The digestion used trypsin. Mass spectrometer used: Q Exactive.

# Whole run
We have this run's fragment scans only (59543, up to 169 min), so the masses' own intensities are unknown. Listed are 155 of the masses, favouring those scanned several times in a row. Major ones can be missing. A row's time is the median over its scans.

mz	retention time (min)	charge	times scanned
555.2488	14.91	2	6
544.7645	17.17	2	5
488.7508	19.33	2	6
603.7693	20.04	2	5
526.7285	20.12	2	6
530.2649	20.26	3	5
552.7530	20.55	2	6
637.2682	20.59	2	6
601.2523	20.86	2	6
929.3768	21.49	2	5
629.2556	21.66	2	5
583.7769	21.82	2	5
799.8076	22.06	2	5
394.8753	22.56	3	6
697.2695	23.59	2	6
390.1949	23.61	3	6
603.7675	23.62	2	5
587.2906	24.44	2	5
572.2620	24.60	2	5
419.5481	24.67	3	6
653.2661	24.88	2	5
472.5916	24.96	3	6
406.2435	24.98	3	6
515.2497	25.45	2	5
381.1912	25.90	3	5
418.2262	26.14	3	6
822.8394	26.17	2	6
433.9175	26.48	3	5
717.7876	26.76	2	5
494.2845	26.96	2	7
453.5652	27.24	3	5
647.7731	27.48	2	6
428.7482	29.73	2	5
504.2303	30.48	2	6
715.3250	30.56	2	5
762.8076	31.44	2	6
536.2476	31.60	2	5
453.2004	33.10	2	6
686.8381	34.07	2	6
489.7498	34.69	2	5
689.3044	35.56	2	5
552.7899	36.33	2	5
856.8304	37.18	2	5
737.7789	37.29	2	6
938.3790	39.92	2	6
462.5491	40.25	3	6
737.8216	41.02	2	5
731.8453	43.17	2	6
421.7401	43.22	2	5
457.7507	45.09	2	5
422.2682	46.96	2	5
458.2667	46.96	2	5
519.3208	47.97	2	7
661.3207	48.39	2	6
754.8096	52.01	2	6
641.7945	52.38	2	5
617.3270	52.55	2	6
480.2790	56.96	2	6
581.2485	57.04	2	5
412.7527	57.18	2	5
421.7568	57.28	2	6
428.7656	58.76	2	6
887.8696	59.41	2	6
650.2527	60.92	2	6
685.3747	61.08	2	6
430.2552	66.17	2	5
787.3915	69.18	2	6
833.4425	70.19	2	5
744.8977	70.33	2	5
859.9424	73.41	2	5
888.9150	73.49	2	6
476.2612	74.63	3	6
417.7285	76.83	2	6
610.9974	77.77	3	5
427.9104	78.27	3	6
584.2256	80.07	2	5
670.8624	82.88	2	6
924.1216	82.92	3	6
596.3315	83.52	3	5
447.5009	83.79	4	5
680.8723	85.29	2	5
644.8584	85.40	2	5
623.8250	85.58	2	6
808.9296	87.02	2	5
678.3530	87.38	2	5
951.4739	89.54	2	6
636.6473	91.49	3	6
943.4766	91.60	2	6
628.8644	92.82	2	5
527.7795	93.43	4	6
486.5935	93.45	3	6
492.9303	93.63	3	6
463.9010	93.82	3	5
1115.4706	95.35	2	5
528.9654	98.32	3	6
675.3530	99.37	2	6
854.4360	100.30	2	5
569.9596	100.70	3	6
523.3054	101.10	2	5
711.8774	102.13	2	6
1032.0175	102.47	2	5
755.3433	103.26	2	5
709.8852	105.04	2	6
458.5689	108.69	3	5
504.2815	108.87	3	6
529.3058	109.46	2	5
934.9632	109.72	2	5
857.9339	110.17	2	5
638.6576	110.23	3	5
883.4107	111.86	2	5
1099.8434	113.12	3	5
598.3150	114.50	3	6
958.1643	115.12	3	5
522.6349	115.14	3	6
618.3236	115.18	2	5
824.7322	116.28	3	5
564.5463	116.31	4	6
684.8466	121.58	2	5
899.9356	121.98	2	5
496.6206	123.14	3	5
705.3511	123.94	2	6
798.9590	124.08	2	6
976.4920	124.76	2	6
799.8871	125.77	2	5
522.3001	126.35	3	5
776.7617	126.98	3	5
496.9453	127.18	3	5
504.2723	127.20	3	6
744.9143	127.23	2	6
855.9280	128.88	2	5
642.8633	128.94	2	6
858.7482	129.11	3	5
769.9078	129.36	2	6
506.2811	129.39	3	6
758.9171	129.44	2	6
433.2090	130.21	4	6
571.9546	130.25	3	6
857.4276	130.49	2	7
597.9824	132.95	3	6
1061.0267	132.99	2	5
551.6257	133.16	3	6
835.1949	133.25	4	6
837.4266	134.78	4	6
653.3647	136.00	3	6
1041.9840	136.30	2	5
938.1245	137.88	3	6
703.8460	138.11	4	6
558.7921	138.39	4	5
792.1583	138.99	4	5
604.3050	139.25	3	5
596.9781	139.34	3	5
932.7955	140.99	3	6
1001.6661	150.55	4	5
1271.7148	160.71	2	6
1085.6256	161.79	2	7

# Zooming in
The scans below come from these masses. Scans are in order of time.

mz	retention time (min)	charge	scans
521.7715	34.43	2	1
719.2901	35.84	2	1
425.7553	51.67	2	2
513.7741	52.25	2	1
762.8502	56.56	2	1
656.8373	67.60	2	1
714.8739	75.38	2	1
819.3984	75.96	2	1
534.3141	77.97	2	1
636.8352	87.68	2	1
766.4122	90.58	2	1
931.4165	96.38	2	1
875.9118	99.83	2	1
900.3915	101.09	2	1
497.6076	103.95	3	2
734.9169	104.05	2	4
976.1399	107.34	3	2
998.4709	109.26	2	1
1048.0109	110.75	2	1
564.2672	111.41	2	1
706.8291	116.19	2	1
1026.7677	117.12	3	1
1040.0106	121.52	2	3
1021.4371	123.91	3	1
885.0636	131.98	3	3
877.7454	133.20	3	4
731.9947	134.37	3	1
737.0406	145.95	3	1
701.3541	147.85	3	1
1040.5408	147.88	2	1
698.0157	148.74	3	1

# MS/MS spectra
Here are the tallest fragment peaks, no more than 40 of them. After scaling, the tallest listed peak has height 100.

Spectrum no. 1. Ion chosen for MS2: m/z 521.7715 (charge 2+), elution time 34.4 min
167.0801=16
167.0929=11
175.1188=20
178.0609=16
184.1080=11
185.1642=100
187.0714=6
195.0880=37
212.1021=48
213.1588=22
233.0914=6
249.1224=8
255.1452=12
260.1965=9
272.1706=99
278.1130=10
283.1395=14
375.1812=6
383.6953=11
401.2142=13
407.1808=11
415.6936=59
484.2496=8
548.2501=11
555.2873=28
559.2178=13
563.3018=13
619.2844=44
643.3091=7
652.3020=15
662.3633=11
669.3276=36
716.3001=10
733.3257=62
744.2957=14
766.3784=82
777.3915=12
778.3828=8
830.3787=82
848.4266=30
Best hit: LVPNAM(+15.99)EPR
Match probability: 0.99
Peak assignments: y1 = 175.1188, int. PN-CO = 184.1080, a2 = 185.1642, int. PN = 212.1021, b2 = 213.1588, y2-NH3 = 255.1452, y2 = 272.1706, int. PNA = 283.1395, y7-CH4SO++ = 383.6953, y3 = 401.2142, y7-NH3++ = 407.1808, y7++ = 415.6936, y4-CH4SO = 484.2496, y4 = 548.2501, y5-CH4SO = 555.2873, int. PNAM(+15.99)E = 559.2178, y5 = 619.2844, y6-CH4SO = 669.3276, y6-NH3 = 716.3001, y6 = 733.3257, y7-CH4SO = 766.3784, y7 = 830.3787

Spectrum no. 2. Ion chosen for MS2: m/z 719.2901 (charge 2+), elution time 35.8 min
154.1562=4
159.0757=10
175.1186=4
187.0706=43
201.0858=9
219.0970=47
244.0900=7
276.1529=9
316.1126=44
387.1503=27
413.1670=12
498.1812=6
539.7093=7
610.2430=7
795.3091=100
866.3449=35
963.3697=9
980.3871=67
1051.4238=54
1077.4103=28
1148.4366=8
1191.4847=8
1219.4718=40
Best hit: ADEAANAPAEDAAAE with a sodium ion in place of a proton (+21.982 Da) (unlocalised)
Match probability: 0.90
Peak assignments: a2 = 159.0757, b2 = 187.0706, y2-H2O = 201.0858, y2 = 219.0970, b3 = 316.1126, b4 = 387.1503, y5 = 498.1812, y8 = 795.3091, y9 = 866.3449, y10-NH3 = 963.3697, y10 = 980.3871, y11 = 1051.4238, b11 = 1077.4103, b12 = 1148.4366, a13 = 1191.4847, b13 = 1219.4718

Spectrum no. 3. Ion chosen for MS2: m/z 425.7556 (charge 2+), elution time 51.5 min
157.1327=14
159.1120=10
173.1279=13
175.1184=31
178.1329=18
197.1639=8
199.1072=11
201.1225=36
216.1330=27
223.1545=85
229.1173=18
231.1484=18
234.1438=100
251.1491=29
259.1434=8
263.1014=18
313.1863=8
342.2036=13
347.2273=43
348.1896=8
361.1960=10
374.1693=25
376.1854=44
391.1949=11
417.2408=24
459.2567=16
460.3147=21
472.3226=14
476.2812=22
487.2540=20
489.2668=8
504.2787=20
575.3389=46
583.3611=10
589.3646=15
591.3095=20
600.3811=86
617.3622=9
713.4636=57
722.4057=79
Best hit: KFDLLSK
Match probability: 0.90
Peak assignments: int. LS-CO = 173.1279, int. LS = 201.1225, y2-H2O = 216.1330, int. DL = 229.1173, y2 = 234.1438, b2-NH3 = 259.1434, int. FD = 263.1014, int. DLL = 342.2036, y3 = 347.2273, b3-NH3 = 374.1693, int. FDL = 376.1854, b3 = 391.1949, prec-NH3++ = 417.2408, y4 = 460.3147, a4 = 476.2812, b4-NH3 = 487.2540, int. FDLL = 489.2668, b4 = 504.2787, y5 = 575.3389, a5 = 589.3646, b5 = 617.3622, y6 = 722.4057

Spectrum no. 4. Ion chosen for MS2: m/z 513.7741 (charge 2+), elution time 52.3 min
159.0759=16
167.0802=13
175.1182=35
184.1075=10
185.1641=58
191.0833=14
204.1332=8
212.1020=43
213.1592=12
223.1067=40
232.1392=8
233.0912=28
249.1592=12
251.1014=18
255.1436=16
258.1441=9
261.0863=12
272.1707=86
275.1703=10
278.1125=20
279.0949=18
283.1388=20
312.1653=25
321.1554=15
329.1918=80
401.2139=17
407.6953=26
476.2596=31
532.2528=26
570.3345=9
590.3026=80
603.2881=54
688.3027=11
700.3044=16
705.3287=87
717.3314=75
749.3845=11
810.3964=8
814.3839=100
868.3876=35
Against scan 1, the neutral mass is about 15.99 Da lighter. Shared peaks include that scan's b2, y1, y2 and y3. Shifted by that mass, divided by the ion's charge: scan 1's y4 to 532.2528, y5 to 603.2881, y6 to 717.3314, y7 to 814.3839, y7++ to 407.6953.
Best hit: LVPNAMEPR
Match probability: 0.99
Peak assignments: y1 = 175.1182, int. PN-CO = 184.1075, a2 = 185.1641, int. PN = 212.1020, b2 = 213.1592, y2-NH3 = 255.1436, y2 = 272.1707, int. PNA = 283.1388, y3 = 401.2139, y7++ = 407.6953, y4 = 532.2528, y5 = 603.2881, y6-NH3 = 700.3044, y6 = 717.3314, y7 = 814.3839

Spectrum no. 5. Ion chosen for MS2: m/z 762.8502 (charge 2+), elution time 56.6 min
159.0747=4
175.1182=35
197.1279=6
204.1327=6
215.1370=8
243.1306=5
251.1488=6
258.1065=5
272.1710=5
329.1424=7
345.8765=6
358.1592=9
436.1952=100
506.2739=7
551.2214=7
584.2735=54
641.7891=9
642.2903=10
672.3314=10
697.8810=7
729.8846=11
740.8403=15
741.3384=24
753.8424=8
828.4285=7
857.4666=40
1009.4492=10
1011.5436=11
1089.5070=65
Best hit: FDNNRVEVDC(+57.02)TR
Match probability: 0.35
Peak assignments: y1 = 175.1182, y3 = 436.1952, y4 = 551.2214, prec-H2O++ = 753.8424, b9 = 1089.5070

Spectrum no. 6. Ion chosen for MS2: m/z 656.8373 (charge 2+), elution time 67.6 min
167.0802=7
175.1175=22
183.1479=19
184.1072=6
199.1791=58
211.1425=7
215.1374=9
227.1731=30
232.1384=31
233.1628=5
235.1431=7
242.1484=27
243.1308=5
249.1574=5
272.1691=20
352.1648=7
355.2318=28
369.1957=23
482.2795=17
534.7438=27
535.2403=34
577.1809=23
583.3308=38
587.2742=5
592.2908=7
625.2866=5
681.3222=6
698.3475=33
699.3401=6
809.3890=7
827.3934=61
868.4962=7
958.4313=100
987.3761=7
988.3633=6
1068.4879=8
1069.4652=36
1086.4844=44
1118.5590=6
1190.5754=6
Best hit: LLQMEDTLHGR
Match probability: 0.99
Peak assignments: y1 = 175.1175, a2 = 199.1791, int. TL = 215.1374, b2 = 227.1731, y2 = 232.1384, int. LQ = 242.1484, b3 = 355.2318, y3 = 369.1957, y4 = 482.2795, y9-H2O++ = 534.7438, y9-NH3++ = 535.2403, y5 = 583.3308, y6-NH3 = 681.3222, y6 = 698.3475, y7-H2O = 809.3890, y7 = 827.3934, y8 = 958.4313, y9-H2O = 1068.4879, y9-NH3 = 1069.4652, y9 = 1086.4844

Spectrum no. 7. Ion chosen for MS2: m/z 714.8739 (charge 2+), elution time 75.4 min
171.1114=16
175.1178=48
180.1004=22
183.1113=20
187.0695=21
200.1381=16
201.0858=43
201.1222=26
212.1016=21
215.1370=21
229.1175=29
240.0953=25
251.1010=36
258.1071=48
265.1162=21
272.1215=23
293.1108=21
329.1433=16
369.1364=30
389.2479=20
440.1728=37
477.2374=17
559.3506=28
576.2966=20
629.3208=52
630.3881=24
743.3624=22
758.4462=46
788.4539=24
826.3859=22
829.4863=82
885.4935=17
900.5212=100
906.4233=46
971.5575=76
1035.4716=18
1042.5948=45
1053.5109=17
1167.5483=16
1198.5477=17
Best hit: EGAEAAAAQAGITLR
Match probability: 0.99
Peak assignments: int. GI = 171.1114, y1 = 175.1178, b2 = 187.0695, int. AE = 201.0858, int. IT = 215.1370, b3-H2O = 240.0953, b3 = 258.1071, int. AEA = 272.1215, int. GAEA = 329.1433, b4-H2O = 369.1364, y3 = 389.2479, b5-H2O = 440.1728, y5 = 559.3506, y6 = 630.3881, y7 = 758.4462, y8 = 829.4863, y9 = 900.5212, y10 = 971.5575, y11 = 1042.5948

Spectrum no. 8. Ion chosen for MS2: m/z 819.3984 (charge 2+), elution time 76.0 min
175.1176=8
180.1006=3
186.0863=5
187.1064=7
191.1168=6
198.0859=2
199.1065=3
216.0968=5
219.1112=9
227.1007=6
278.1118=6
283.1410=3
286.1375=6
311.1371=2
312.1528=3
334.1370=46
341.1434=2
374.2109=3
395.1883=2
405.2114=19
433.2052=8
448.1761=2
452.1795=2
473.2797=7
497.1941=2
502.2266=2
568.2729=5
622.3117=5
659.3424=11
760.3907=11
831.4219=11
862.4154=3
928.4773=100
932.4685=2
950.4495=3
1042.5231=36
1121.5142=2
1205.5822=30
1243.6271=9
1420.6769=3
Best hit: FADVYNPATGEVQAR
Match probability: 0.99
Peak assignments: y1 = 175.1176, a2 = 191.1168, b2 = 219.1112, int. YN = 278.1118, int. ADV = 286.1375, b3 = 334.1370, y3 = 374.2109, a4 = 405.2114, b4 = 433.2052, y4 = 473.2797, y6 = 659.3424, y7 = 760.3907, y8 = 831.4219, y9 = 928.4773, y10 = 1042.5231, y11 = 1205.5822

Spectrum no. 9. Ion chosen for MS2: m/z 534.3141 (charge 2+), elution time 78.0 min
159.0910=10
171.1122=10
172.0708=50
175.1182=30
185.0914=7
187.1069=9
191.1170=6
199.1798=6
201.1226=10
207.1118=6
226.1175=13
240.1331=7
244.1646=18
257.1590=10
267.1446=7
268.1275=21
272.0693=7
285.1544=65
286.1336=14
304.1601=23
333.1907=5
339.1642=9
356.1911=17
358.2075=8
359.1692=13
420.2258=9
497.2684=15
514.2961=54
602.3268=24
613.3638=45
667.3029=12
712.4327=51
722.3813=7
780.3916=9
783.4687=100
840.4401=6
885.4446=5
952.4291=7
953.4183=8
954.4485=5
Best hit: NGLAVVPIER
Match probability: 0.99
Peak assignments: int. GL = 171.1122, b2 = 172.0708, y1 = 175.1182, a3 = 257.1590, b3-H2O = 267.1446, b3-NH3 = 268.1275, b3 = 285.1544, y2 = 304.1601, b4-NH3 = 339.1642, b4 = 356.1911, y4-NH3 = 497.2684, y4 = 514.2961, y5 = 613.3638, y6 = 712.4327, y7 = 783.4687

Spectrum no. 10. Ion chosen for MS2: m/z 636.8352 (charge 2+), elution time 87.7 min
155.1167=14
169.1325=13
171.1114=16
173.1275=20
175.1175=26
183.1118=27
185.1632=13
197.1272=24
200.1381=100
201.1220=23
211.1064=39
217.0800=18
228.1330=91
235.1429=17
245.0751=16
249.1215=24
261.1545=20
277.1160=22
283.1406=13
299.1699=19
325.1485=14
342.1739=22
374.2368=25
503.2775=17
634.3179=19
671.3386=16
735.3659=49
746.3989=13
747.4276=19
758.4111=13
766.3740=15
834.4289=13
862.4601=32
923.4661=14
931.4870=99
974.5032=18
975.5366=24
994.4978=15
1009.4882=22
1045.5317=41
Best hit: NLNPVTMELGGK
Match probability: 0.99
Peak assignments: int. PV-CO = 169.1325, int. LG = 171.1114, int. VT-CO = 173.1275, int. VT-H2O = 183.1118, int. PV = 197.1272, a2 = 200.1381, int. VT = 201.1220, b2-NH3 = 211.1064, b2 = 228.1330, y3 = 261.1545, b3-NH3 = 325.1485, b3 = 342.1739, y4 = 374.2368, y5 = 503.2775, y6 = 634.3179, int. PVTMEL = 671.3386, y7 = 735.3659, y8 = 834.4289, y9 = 931.4870, b9-H2O = 994.4978, y10 = 1045.5317

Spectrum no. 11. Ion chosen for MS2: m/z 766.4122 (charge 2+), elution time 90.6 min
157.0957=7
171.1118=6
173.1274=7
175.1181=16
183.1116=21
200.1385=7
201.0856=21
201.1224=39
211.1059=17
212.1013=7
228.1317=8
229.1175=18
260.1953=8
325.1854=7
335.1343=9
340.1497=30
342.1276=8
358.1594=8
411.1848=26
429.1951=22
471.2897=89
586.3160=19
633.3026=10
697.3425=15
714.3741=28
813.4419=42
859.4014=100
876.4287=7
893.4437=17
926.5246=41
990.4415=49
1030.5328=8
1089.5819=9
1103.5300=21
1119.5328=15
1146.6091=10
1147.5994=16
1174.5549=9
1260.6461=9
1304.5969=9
Best hit: ASLNGYLVQDPNLK
Match probability: 0.99
Peak assignments: y2 = 260.1953, int. PNL = 325.1854, int. NGY = 335.1343, y4 = 471.2897, y5 = 586.3160, y6-NH3 = 697.3425, y6 = 714.3741, y7 = 813.4419, y8 = 926.5246, y9 = 1089.5819, y10 = 1146.6091, y11 = 1260.6461

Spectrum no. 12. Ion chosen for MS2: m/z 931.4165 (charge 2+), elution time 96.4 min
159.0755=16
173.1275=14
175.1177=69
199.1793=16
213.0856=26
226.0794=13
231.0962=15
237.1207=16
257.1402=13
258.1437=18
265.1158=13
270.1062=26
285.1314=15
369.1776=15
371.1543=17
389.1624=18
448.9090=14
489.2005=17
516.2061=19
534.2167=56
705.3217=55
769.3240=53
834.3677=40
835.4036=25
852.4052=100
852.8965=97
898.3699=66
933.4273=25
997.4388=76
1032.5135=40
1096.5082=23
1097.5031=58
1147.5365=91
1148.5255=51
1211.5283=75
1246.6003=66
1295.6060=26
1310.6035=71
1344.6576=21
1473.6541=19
Best hit: GTETYVDVVEGM(+15.99)QFDR
Match probability: 0.99
Peak assignments: b2 = 159.0755, y1 = 175.1177, b3-H2O = 270.1062, b4-H2O = 371.1543, b4 = 389.1624, b5-H2O = 534.2167, y6 = 769.3240, y7-CH4SO = 834.3677, y7 = 898.3699, y8 = 997.4388, y9 = 1096.5082, y10-CH4SO = 1147.5365, y10 = 1211.5283, y11-CH4SO = 1246.6003, y11 = 1310.6035, y12 = 1473.6541

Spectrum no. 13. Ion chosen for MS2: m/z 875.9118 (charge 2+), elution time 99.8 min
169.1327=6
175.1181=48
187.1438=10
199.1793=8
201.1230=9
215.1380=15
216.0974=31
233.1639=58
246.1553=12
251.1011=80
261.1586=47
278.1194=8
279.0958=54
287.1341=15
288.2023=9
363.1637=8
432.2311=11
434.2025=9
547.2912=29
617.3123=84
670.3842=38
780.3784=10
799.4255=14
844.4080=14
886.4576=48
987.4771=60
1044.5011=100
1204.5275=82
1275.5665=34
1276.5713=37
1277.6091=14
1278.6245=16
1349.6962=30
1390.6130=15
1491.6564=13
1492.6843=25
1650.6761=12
Best hit: IFTNAC(+57.02)GPC(+57.02)IGQWAR
Match probability: 0.99
Peak assignments: y1 = 175.1181, int. TN = 216.0974, a2 = 233.1639, y2 = 246.1553, b2 = 261.1586, int. TNA = 287.1341, int. FTN = 363.1637, y3 = 432.2311, int. FTNA = 434.2025, y5 = 617.3123, y8 = 987.4771, y9 = 1044.5011, y10 = 1204.5275, y11 = 1275.5665, y11 13C = 1276.5713

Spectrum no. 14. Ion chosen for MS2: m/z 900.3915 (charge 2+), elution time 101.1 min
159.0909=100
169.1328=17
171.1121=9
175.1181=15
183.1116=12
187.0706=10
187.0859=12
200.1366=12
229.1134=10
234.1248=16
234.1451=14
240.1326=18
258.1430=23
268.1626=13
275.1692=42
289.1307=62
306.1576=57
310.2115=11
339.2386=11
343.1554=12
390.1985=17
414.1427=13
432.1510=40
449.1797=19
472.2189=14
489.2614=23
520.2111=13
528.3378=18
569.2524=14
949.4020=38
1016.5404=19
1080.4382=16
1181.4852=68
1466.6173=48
Best hit: WFDAVTMDSEEVDQK
Match probability: 0.99
Peak assignments: Imm-W = 159.0909, int. AV = 171.1121, int. DA = 187.0706, y2-NH3 = 258.1430, y2 = 275.1692, a2 = 306.1576, int. VDQ = 343.1554, y3 = 390.1985, b3 = 449.1797, y4 = 489.2614, b4 = 520.2111, y8 = 949.4020, y9 = 1080.4382, y10 = 1181.4852, y13 = 1466.6173

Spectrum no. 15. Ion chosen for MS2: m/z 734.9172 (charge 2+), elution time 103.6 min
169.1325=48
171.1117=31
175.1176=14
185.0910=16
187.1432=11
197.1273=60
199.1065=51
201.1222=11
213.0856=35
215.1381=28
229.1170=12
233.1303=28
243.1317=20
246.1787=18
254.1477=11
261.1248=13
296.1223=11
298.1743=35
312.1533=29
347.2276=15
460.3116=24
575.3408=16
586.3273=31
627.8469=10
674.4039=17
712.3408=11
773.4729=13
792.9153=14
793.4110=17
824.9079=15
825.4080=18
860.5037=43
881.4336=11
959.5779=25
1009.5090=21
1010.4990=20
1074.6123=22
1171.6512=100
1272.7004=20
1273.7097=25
Best hit: VPTPDVSVVDLTVK
Match probability: 0.99
Peak assignments: a2 = 169.1325, int. PT-CO = 171.1117, int. PD-CO = 185.0910, int. LT-CO = 187.1432, b2 = 197.1273, int. PT = 199.1065, int. TV = 201.1222, int. PD = 213.0856, int. LT = 215.1381, int. DL = 229.1170, y2 = 246.1787, b3 = 298.1743, int. PDV = 312.1533, y3 = 347.2276, y4 = 460.3116, y5 = 575.3408, y11++ = 586.3273, y12-H2O++ = 627.8469, y6 = 674.4039, y7 = 773.4729, y8 = 860.5037, y9 = 959.5779, b10 = 1009.5090, y11 = 1171.6512, y12 = 1272.7004, y12 13C = 1273.7097

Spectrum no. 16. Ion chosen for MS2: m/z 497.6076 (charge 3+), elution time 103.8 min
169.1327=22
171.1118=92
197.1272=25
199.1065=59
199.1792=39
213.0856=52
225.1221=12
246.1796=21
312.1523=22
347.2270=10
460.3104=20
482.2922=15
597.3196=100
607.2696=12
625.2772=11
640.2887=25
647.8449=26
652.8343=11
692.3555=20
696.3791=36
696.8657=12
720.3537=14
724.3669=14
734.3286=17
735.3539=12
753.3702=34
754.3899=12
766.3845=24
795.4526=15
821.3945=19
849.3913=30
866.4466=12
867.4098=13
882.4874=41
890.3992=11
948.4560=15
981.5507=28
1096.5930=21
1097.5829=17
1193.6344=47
Compared with scan 15, this peptide measures about 21.98 Da heavier. Recurring here: scan 15's b2, y2, y3 and y4. Moved by the same mass: scan 15's y5 to 597.3196, y6 to 696.3791, y7 to 795.4526, y8 to 882.4874, y9 to 981.5507.
Best hit: VPTPDVSVVDLTVK with a sodium ion in place of a proton (+21.982 Da); the site is not settled
Match probability: 0.90
Peak assignments: a2 = 169.1327, b2 = 197.1272, y2 = 246.1796, int. PDV = 312.1523, y3 = 347.2270, y4 = 460.3104, y5 = 597.3196, y12++ = 647.8449, y6 = 696.3791, y7 = 795.4526, y8 = 882.4874, y9 = 981.5507, y10 = 1096.5930, y11 = 1193.6344

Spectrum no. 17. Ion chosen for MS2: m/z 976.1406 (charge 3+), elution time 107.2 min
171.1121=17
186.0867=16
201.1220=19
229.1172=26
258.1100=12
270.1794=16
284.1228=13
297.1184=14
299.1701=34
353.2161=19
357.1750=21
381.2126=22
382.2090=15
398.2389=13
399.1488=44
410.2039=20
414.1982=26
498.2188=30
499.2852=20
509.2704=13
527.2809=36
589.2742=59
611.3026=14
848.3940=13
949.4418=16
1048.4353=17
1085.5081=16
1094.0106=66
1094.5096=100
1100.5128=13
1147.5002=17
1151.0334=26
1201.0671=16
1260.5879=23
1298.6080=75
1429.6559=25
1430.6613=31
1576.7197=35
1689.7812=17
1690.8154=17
Best hit: unassigned

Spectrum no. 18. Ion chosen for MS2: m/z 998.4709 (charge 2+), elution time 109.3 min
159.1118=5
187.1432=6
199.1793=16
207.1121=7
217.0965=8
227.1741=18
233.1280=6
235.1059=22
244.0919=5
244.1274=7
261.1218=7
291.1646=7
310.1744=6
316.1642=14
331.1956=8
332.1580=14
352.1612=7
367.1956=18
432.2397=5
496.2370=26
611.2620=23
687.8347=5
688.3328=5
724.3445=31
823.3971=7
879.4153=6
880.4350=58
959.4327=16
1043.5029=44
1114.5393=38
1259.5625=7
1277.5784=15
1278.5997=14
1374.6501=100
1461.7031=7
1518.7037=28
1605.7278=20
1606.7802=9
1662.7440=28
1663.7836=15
Best hit: FSVGSGSPYAYGVLDEGYK
Match probability: 0.99
Peak assignments: a2 = 207.1121, b2-H2O = 217.0965, int. PY-CO = 233.1280, b2 = 235.1059, int. SVG = 244.1274, int. PY = 261.1218, y2 = 310.1744, b3-H2O = 316.1642, int. PYA = 332.1580, y3 = 367.1956, y4 = 496.2370, y5 = 611.2620, y12++ = 687.8347, y12++ 13C = 688.3328, y6 = 724.3445, y8 = 880.4350, y9 = 1043.5029, y10 = 1114.5393, y11 = 1277.5784, y12 = 1374.6501, y13 = 1461.7031, y14 = 1518.7037, y15 = 1605.7278, y16 = 1662.7440

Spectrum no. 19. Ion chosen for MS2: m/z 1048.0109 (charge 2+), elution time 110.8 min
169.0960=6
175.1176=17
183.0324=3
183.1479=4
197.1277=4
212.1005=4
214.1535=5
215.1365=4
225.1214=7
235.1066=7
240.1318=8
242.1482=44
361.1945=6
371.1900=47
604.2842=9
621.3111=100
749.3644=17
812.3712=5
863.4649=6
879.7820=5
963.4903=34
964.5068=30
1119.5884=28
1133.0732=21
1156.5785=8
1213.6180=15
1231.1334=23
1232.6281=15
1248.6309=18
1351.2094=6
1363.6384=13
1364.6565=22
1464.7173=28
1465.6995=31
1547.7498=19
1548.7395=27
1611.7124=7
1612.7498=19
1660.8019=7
Best hit: LQEIM(+15.99)TDEGVTLQPYWR
Match probability: 0.99
Peak assignments: y1 = 175.1176, int. TL-H2O = 197.1277, a2 = 214.1535, int. TL = 215.1365, b2-NH3 = 225.1214, b2 = 242.1482, y2 = 361.1945, b3 = 371.1900, y4-NH3 = 604.2842, y4 = 621.3111, y5 = 749.3644, y7 = 963.4903, y9 = 1119.5884, y10 = 1248.6309, y11 = 1363.6384, y12 = 1464.7173

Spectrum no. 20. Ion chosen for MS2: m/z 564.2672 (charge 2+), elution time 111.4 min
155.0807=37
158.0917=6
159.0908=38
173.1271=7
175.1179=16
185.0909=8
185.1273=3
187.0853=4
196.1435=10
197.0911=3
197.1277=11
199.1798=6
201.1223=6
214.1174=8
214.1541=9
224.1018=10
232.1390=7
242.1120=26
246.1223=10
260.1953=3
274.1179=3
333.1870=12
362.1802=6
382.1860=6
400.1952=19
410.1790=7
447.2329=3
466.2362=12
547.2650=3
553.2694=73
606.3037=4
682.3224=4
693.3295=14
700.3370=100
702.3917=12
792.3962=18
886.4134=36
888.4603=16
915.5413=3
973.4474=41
Best hit: none found

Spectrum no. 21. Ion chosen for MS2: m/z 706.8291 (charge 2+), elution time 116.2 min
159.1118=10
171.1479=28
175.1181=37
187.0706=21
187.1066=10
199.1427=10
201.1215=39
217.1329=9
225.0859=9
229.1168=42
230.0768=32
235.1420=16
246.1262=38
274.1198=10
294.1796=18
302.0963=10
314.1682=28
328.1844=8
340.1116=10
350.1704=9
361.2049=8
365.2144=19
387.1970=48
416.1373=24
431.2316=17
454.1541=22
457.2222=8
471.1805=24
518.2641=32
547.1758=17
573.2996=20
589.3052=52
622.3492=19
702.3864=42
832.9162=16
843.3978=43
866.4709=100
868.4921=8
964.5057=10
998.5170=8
Best hit: ADDNMPFSGLAFK
Match probability: 0.99
Peak assignments: b2 = 187.0706, y2 = 294.1796, b3 = 302.0963, y3 = 365.2144, b4 = 416.1373, b5 = 547.1758, int. PFSGLA = 573.2996, y6 = 622.3492, y8 = 866.4709

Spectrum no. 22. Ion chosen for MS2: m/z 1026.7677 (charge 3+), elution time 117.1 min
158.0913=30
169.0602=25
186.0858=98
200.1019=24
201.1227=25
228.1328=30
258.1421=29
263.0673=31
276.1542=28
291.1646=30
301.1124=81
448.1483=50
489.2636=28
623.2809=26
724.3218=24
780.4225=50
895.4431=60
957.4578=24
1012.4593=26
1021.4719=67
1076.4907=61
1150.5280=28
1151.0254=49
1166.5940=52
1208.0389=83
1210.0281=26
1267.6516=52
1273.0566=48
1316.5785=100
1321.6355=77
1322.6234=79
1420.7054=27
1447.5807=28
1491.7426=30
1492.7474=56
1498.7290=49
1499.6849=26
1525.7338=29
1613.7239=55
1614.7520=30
Best hit: NADM(+15.99)SEDMQQDAIDCAAQAMEKYNIEK
Match probability: 0.90
Peak assignments: a2 = 158.0913, b2-NH3 = 169.0602, b2 = 186.0858, y2-H2O = 258.1421, y2 = 276.1542, b3 = 301.1124, b4 = 448.1483, y18-NH3++ = 1012.4593, y19-NH3++ = 1076.4907, y20++ = 1150.5280, y20++ 13C = 1151.0254, y21++ = 1208.0389, y13 = 1498.7290, y14 = 1613.7239

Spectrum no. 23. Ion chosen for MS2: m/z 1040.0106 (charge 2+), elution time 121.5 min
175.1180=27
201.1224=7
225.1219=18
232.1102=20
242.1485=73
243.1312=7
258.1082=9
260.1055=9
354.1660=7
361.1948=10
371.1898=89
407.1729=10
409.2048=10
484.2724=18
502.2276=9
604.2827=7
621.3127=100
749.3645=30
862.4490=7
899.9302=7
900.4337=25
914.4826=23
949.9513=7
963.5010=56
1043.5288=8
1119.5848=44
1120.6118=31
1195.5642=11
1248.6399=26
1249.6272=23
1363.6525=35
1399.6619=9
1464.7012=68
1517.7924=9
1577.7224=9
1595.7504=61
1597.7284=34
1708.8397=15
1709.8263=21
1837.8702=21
Relative to scan 19, this peptide measures about 16.00 Da lighter. Recurring here: that scan's y2, y4, y5, y7, y9, y10, y11 and y12.
Best hit: LQEIMTDEGVTLQPYWR
Match probability: 0.99
Peak assignments: y1 = 175.1180, int. VT = 201.1224, b2-NH3 = 225.1219, b2 = 242.1485, int. EI = 243.1312, int. QE = 258.1082, b3-NH3 = 354.1660, y2 = 361.1948, b3 = 371.1898, b4 = 484.2724, int. QEIM = 502.2276, y4-NH3 = 604.2827, y4 = 621.3127, y5 = 749.3645, y6 = 862.4490, y7 = 963.5010, y9 = 1119.5848, y10 = 1248.6399, y11 = 1363.6525, y12 = 1464.7012, y13-H2O = 1577.7224, y13 = 1595.7504, y14 = 1708.8397, y15 = 1837.8702

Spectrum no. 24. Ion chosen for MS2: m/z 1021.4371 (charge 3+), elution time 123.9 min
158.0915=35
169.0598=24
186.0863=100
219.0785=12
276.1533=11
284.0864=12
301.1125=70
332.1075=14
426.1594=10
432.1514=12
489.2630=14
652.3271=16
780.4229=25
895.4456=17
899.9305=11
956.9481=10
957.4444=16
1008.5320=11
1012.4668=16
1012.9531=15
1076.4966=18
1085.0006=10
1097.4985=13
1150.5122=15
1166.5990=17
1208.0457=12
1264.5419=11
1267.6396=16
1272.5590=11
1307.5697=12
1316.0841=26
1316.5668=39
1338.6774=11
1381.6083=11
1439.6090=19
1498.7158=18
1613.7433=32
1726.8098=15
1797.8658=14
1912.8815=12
Compared with scan 22, this peptide measures about 15.99 Da lighter. The peaks in common include that scan's b2, b3, y2, y13, y14, y20++ and y21++. Moved by the same mass: scan 22's b4 to 432.1514.
Best hit: NADMSEDMQQDAIDCAAQAMEKYNIEK
Match probability: 0.99
Peak assignments: a2 = 158.0915, b2-NH3 = 169.0598, b2 = 186.0863, int. MS = 219.0785, y2 = 276.1533, b3-NH3 = 284.0864, b3 = 301.1125, int. SED = 332.1075, b4 = 432.1514, y17++ = 956.9481, y17++ 13C = 957.4444, y18-NH3++ = 1012.4668, y19-NH3++ = 1076.4966, y19++ = 1085.0006, y20++ = 1150.5122, y21++ = 1208.0457, y22++ = 1272.5590, y23-NH3++ = 1307.5697, y23++ = 1316.0841, y24++ = 1381.6083, y13 = 1498.7158, y14 = 1613.7433, y15 = 1726.8098, y16 = 1797.8658, y17 = 1912.8815

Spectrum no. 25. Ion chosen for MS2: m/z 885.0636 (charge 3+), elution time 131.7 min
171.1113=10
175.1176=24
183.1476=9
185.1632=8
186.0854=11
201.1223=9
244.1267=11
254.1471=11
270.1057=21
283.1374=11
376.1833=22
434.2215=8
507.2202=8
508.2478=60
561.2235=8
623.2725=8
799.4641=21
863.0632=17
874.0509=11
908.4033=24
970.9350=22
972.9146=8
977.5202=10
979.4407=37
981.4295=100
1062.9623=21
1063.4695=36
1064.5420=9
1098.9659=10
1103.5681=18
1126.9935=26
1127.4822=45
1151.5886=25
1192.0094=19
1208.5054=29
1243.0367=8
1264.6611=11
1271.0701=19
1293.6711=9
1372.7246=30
Best hit: LGTEGAYPPYNFINDAGEVDGFER with a sodium ion in place of a proton (+21.982 Da) (unlocalised)
Match probability: 0.40
Peak assignments: b2 = 171.1113, y1 = 175.1176, b3-H2O = 254.1471, y4 = 508.2478, y5 = 623.2725, y8 = 908.4033, y17-NH3++ = 972.9146, y9 = 979.4407, y17++ = 981.4295, y18++ = 1062.9623, y18++ 13C = 1063.4695, y20++ = 1126.9935

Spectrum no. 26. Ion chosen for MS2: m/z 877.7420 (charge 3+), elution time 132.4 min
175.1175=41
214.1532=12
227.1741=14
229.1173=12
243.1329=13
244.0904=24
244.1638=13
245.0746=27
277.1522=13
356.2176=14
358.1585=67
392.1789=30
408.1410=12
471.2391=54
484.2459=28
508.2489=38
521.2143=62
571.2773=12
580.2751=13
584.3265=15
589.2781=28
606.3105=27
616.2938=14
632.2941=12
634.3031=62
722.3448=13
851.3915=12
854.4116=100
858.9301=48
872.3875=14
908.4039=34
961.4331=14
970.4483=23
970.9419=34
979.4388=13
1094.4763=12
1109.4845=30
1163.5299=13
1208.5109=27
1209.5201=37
Best hit: LGTEGAYPPYNFINDAGEVDGFER
Match probability: 0.90
Peak assignments: y1 = 175.1175, int. DAG = 244.0904, a3 = 244.1638, y4 = 508.2489, y6 = 722.3448, y7 = 851.3915, y8 = 908.4039, y9-H2O = 961.4331, y17++ = 970.4483, y17++ 13C = 970.9419, y9 = 979.4388, y10 = 1094.4763, b11 = 1163.5299, y11 = 1208.5109, y11 13C = 1209.5201

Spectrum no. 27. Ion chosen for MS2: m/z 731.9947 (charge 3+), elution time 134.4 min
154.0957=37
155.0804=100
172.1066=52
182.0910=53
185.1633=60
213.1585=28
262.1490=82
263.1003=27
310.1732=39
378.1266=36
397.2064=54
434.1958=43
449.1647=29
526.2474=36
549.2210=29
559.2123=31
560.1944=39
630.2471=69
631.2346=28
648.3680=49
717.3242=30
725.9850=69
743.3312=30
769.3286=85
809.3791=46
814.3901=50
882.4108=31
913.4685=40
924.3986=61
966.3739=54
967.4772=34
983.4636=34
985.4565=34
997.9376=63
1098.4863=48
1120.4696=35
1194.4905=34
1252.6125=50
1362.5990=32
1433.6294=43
Best hit: QAFDDAIAELDTLNEESYK plus a sodium ion in place of a proton (+21.982 Da), site not determined
Match probability: 0.90
Peak assignments: a2 = 172.1066, b2-H2O = 182.0910, int. FD = 263.1003, y2 = 310.1732, int. FDD = 378.1266, y3 = 397.2064, int. AFDD = 449.1647, y4 = 526.2474, b5-H2O = 559.2123, b5-NH3 = 560.1944, b6-H2O = 630.2471, b6-NH3 = 631.2346, y12++ = 717.3242, prec-H2O+++ = 725.9850, b7-H2O = 743.3312, y6 = 769.3286, y14++ = 809.3791, y7 = 882.4108, y16++ = 924.3986, y8 = 983.4636, y17++ = 997.9376, y9 = 1120.4696, b11-NH3 = 1194.4905, y11 = 1362.5990, y12 = 1433.6294

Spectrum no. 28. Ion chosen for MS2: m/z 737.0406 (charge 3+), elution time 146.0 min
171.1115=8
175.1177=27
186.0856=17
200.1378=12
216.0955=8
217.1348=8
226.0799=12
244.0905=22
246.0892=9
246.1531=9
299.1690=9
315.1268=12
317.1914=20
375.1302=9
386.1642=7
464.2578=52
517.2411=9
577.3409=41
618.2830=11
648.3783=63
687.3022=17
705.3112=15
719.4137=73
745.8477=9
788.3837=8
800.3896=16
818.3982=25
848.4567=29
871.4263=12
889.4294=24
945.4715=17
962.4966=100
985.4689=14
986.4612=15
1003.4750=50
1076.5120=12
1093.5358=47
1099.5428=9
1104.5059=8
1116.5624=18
Best hit: TPGFSGASLANLMNEAAIFAAR
Match probability: 0.99
Peak assignments: a2 = 171.1115, y1 = 175.1177, int. AN = 186.0856, int. SGA = 216.0955, int. NE-H2O = 226.0799, int. NE = 244.0905, int. MN = 246.0892, y2 = 246.1531, int. LAN = 299.1690, int. NEA = 315.1268, y3 = 317.1914, int. MNE = 375.1302, int. NEAA = 386.1642, y4 = 464.2578, y5 = 577.3409, b7 = 618.2830, y6 = 648.3783, b8-H2O = 687.3022, b8 = 705.3112, y7 = 719.4137, b9-H2O = 800.3896, b9 = 818.3982, y8 = 848.4567, b10-H2O = 871.4263, b10 = 889.4294, y9-NH3 = 945.4715, y9 = 962.4966, b11-H2O = 985.4689, b11 = 1003.4750, y10-NH3 = 1076.5120, y10 = 1093.5358, b12-NH3 = 1099.5428, b12 = 1116.5624

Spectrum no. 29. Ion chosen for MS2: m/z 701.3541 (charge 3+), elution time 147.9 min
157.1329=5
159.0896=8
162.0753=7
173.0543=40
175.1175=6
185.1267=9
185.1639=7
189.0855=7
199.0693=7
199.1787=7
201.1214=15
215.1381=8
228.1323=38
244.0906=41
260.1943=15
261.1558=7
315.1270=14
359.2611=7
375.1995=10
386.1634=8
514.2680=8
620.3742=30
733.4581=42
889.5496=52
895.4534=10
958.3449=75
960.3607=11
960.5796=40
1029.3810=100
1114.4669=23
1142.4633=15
Best hit: DGAAAQYGSDAIAGVINFVLK with a sodium ion in place of a proton (+21.982 Da) (unlocalised)
Match probability: 0.90
Peak assignments: int. AI-CO = 157.1329, b2 = 173.0543, int. AI = 185.1267, int. IN = 228.1323, b3 = 244.0906, y2 = 260.1943, b4 = 315.1270, y3 = 359.2611, int. INF = 375.1995, b5 = 386.1634, y5 = 620.3742, y6 = 733.4581, y8 = 889.5496, b10 = 958.3449, y9 = 960.5796, b11 = 1029.3810, a12 = 1114.4669, b12 = 1142.4633

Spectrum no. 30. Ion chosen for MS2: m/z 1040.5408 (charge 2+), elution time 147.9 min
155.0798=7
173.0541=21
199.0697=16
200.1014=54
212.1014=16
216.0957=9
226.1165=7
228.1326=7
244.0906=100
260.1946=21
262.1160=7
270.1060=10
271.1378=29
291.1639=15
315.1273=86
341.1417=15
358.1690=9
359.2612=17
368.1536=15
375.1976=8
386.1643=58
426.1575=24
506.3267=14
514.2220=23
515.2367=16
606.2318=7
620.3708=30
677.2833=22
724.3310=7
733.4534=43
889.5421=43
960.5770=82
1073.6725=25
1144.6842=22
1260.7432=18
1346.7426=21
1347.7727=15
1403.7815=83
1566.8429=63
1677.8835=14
Compared with scan 29, the neutral mass is about 21.97 Da lighter. Recurring here: scan 29's b4, b5, y2, y3, y5, y6, y8 and y9.
Best hit: DGAAAQYGSDAIAGVINFVLK
Match probability: 0.99
Peak assignments: b2 = 173.0541, int. AQ = 200.1014, a3 = 216.0957, int. IN = 228.1326, b3 = 244.0906, y2 = 260.1946, int. NF = 262.1160, int. AAQ = 271.1378, b4 = 315.1273, a5 = 358.1690, y3 = 359.2612, b5-H2O = 368.1536, int. INF = 375.1976, b5 = 386.1643, y4 = 506.3267, b6 = 514.2220, y5 = 620.3708, b7 = 677.2833, y6 = 733.4534, y8 = 889.5421, y9 = 960.5770, y10 = 1073.6725, y11 = 1144.6842, y13 = 1346.7426, y14 = 1403.7815, y15 = 1566.8429, y16-NH3 = 1677.8835

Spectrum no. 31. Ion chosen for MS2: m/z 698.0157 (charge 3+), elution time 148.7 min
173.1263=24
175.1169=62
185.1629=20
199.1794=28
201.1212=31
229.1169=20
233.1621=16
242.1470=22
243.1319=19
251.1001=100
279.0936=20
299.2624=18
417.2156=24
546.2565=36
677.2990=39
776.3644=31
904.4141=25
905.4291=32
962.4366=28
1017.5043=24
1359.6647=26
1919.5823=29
Best hit: DYGAEAIEILLQVMENQR
Match probability: 0.99
Peak assignments: y1 = 175.1169, int. LQ = 242.1470, int. IE = 243.1319, a2 = 251.1001, b2 = 279.0936, y3 = 417.2156, y4 = 546.2565, y5 = 677.2990, y6 = 776.3644, y7 = 904.4141, b9 = 962.4366, y8 = 1017.5043

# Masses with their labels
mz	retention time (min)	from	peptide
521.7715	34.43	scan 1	LVPNAM(+15.99)EPR
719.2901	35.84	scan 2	ADEAANAPAEDAAAE, carrying a sodium ion in place of a proton (+21.982 Da) at an undetermined site
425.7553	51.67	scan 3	KFDLLSK
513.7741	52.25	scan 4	LVPNAMEPR
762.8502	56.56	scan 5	FDNNRVEVDC(+57.02)TR (only a guess)
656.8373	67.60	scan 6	LLQMEDTLHGR
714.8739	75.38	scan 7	EGAEAAAAQAGITLR
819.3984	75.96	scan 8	FADVYNPATGEVQAR
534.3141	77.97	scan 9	NGLAVVPIER
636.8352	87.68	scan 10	NLNPVTMELGGK
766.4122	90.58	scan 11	ASLNGYLVQDPNLK
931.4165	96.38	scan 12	GTETYVDVVEGM(+15.99)QFDR
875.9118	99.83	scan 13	IFTNAC(+57.02)GPC(+57.02)IGQWAR
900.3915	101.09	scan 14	WFDAVTMDSEEVDQK
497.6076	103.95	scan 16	VPTPDVSVVDLTVK with a sodium ion in place of a proton (+21.982 Da) (unlocalised)
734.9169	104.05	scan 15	VPTPDVSVVDLTVK
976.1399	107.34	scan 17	not assigned
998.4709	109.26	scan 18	FSVGSGSPYAYGVLDEGYK
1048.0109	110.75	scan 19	LQEIM(+15.99)TDEGVTLQPYWR
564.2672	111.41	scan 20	not assigned
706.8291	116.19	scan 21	ADDNMPFSGLAFK
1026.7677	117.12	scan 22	NADM(+15.99)SEDMQQDAIDCAAQAMEKYNIEK
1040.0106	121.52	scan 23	LQEIMTDEGVTLQPYWR
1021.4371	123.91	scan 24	NADMSEDMQQDAIDCAAQAMEKYNIEK
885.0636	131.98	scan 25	LGTEGAYPPYNFINDAGEVDGFER with a sodium ion in place of a proton (+21.982 Da); the site is not settled (only a guess)
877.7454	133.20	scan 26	LGTEGAYPPYNFINDAGEVDGFER
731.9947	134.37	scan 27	QAFDDAIAELDTLNEESYK plus a sodium ion in place of a proton (+21.982 Da), site not determined
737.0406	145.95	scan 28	TPGFSGASLANLMNEAAIFAAR
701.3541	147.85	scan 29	DGAAAQYGSDAIAGVINFVLK, carrying a sodium ion in place of a proton (+21.982 Da) at an undetermined site
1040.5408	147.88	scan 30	DGAAAQYGSDAIAGVINFVLK
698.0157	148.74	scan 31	DYGAEAIEILLQVMENQR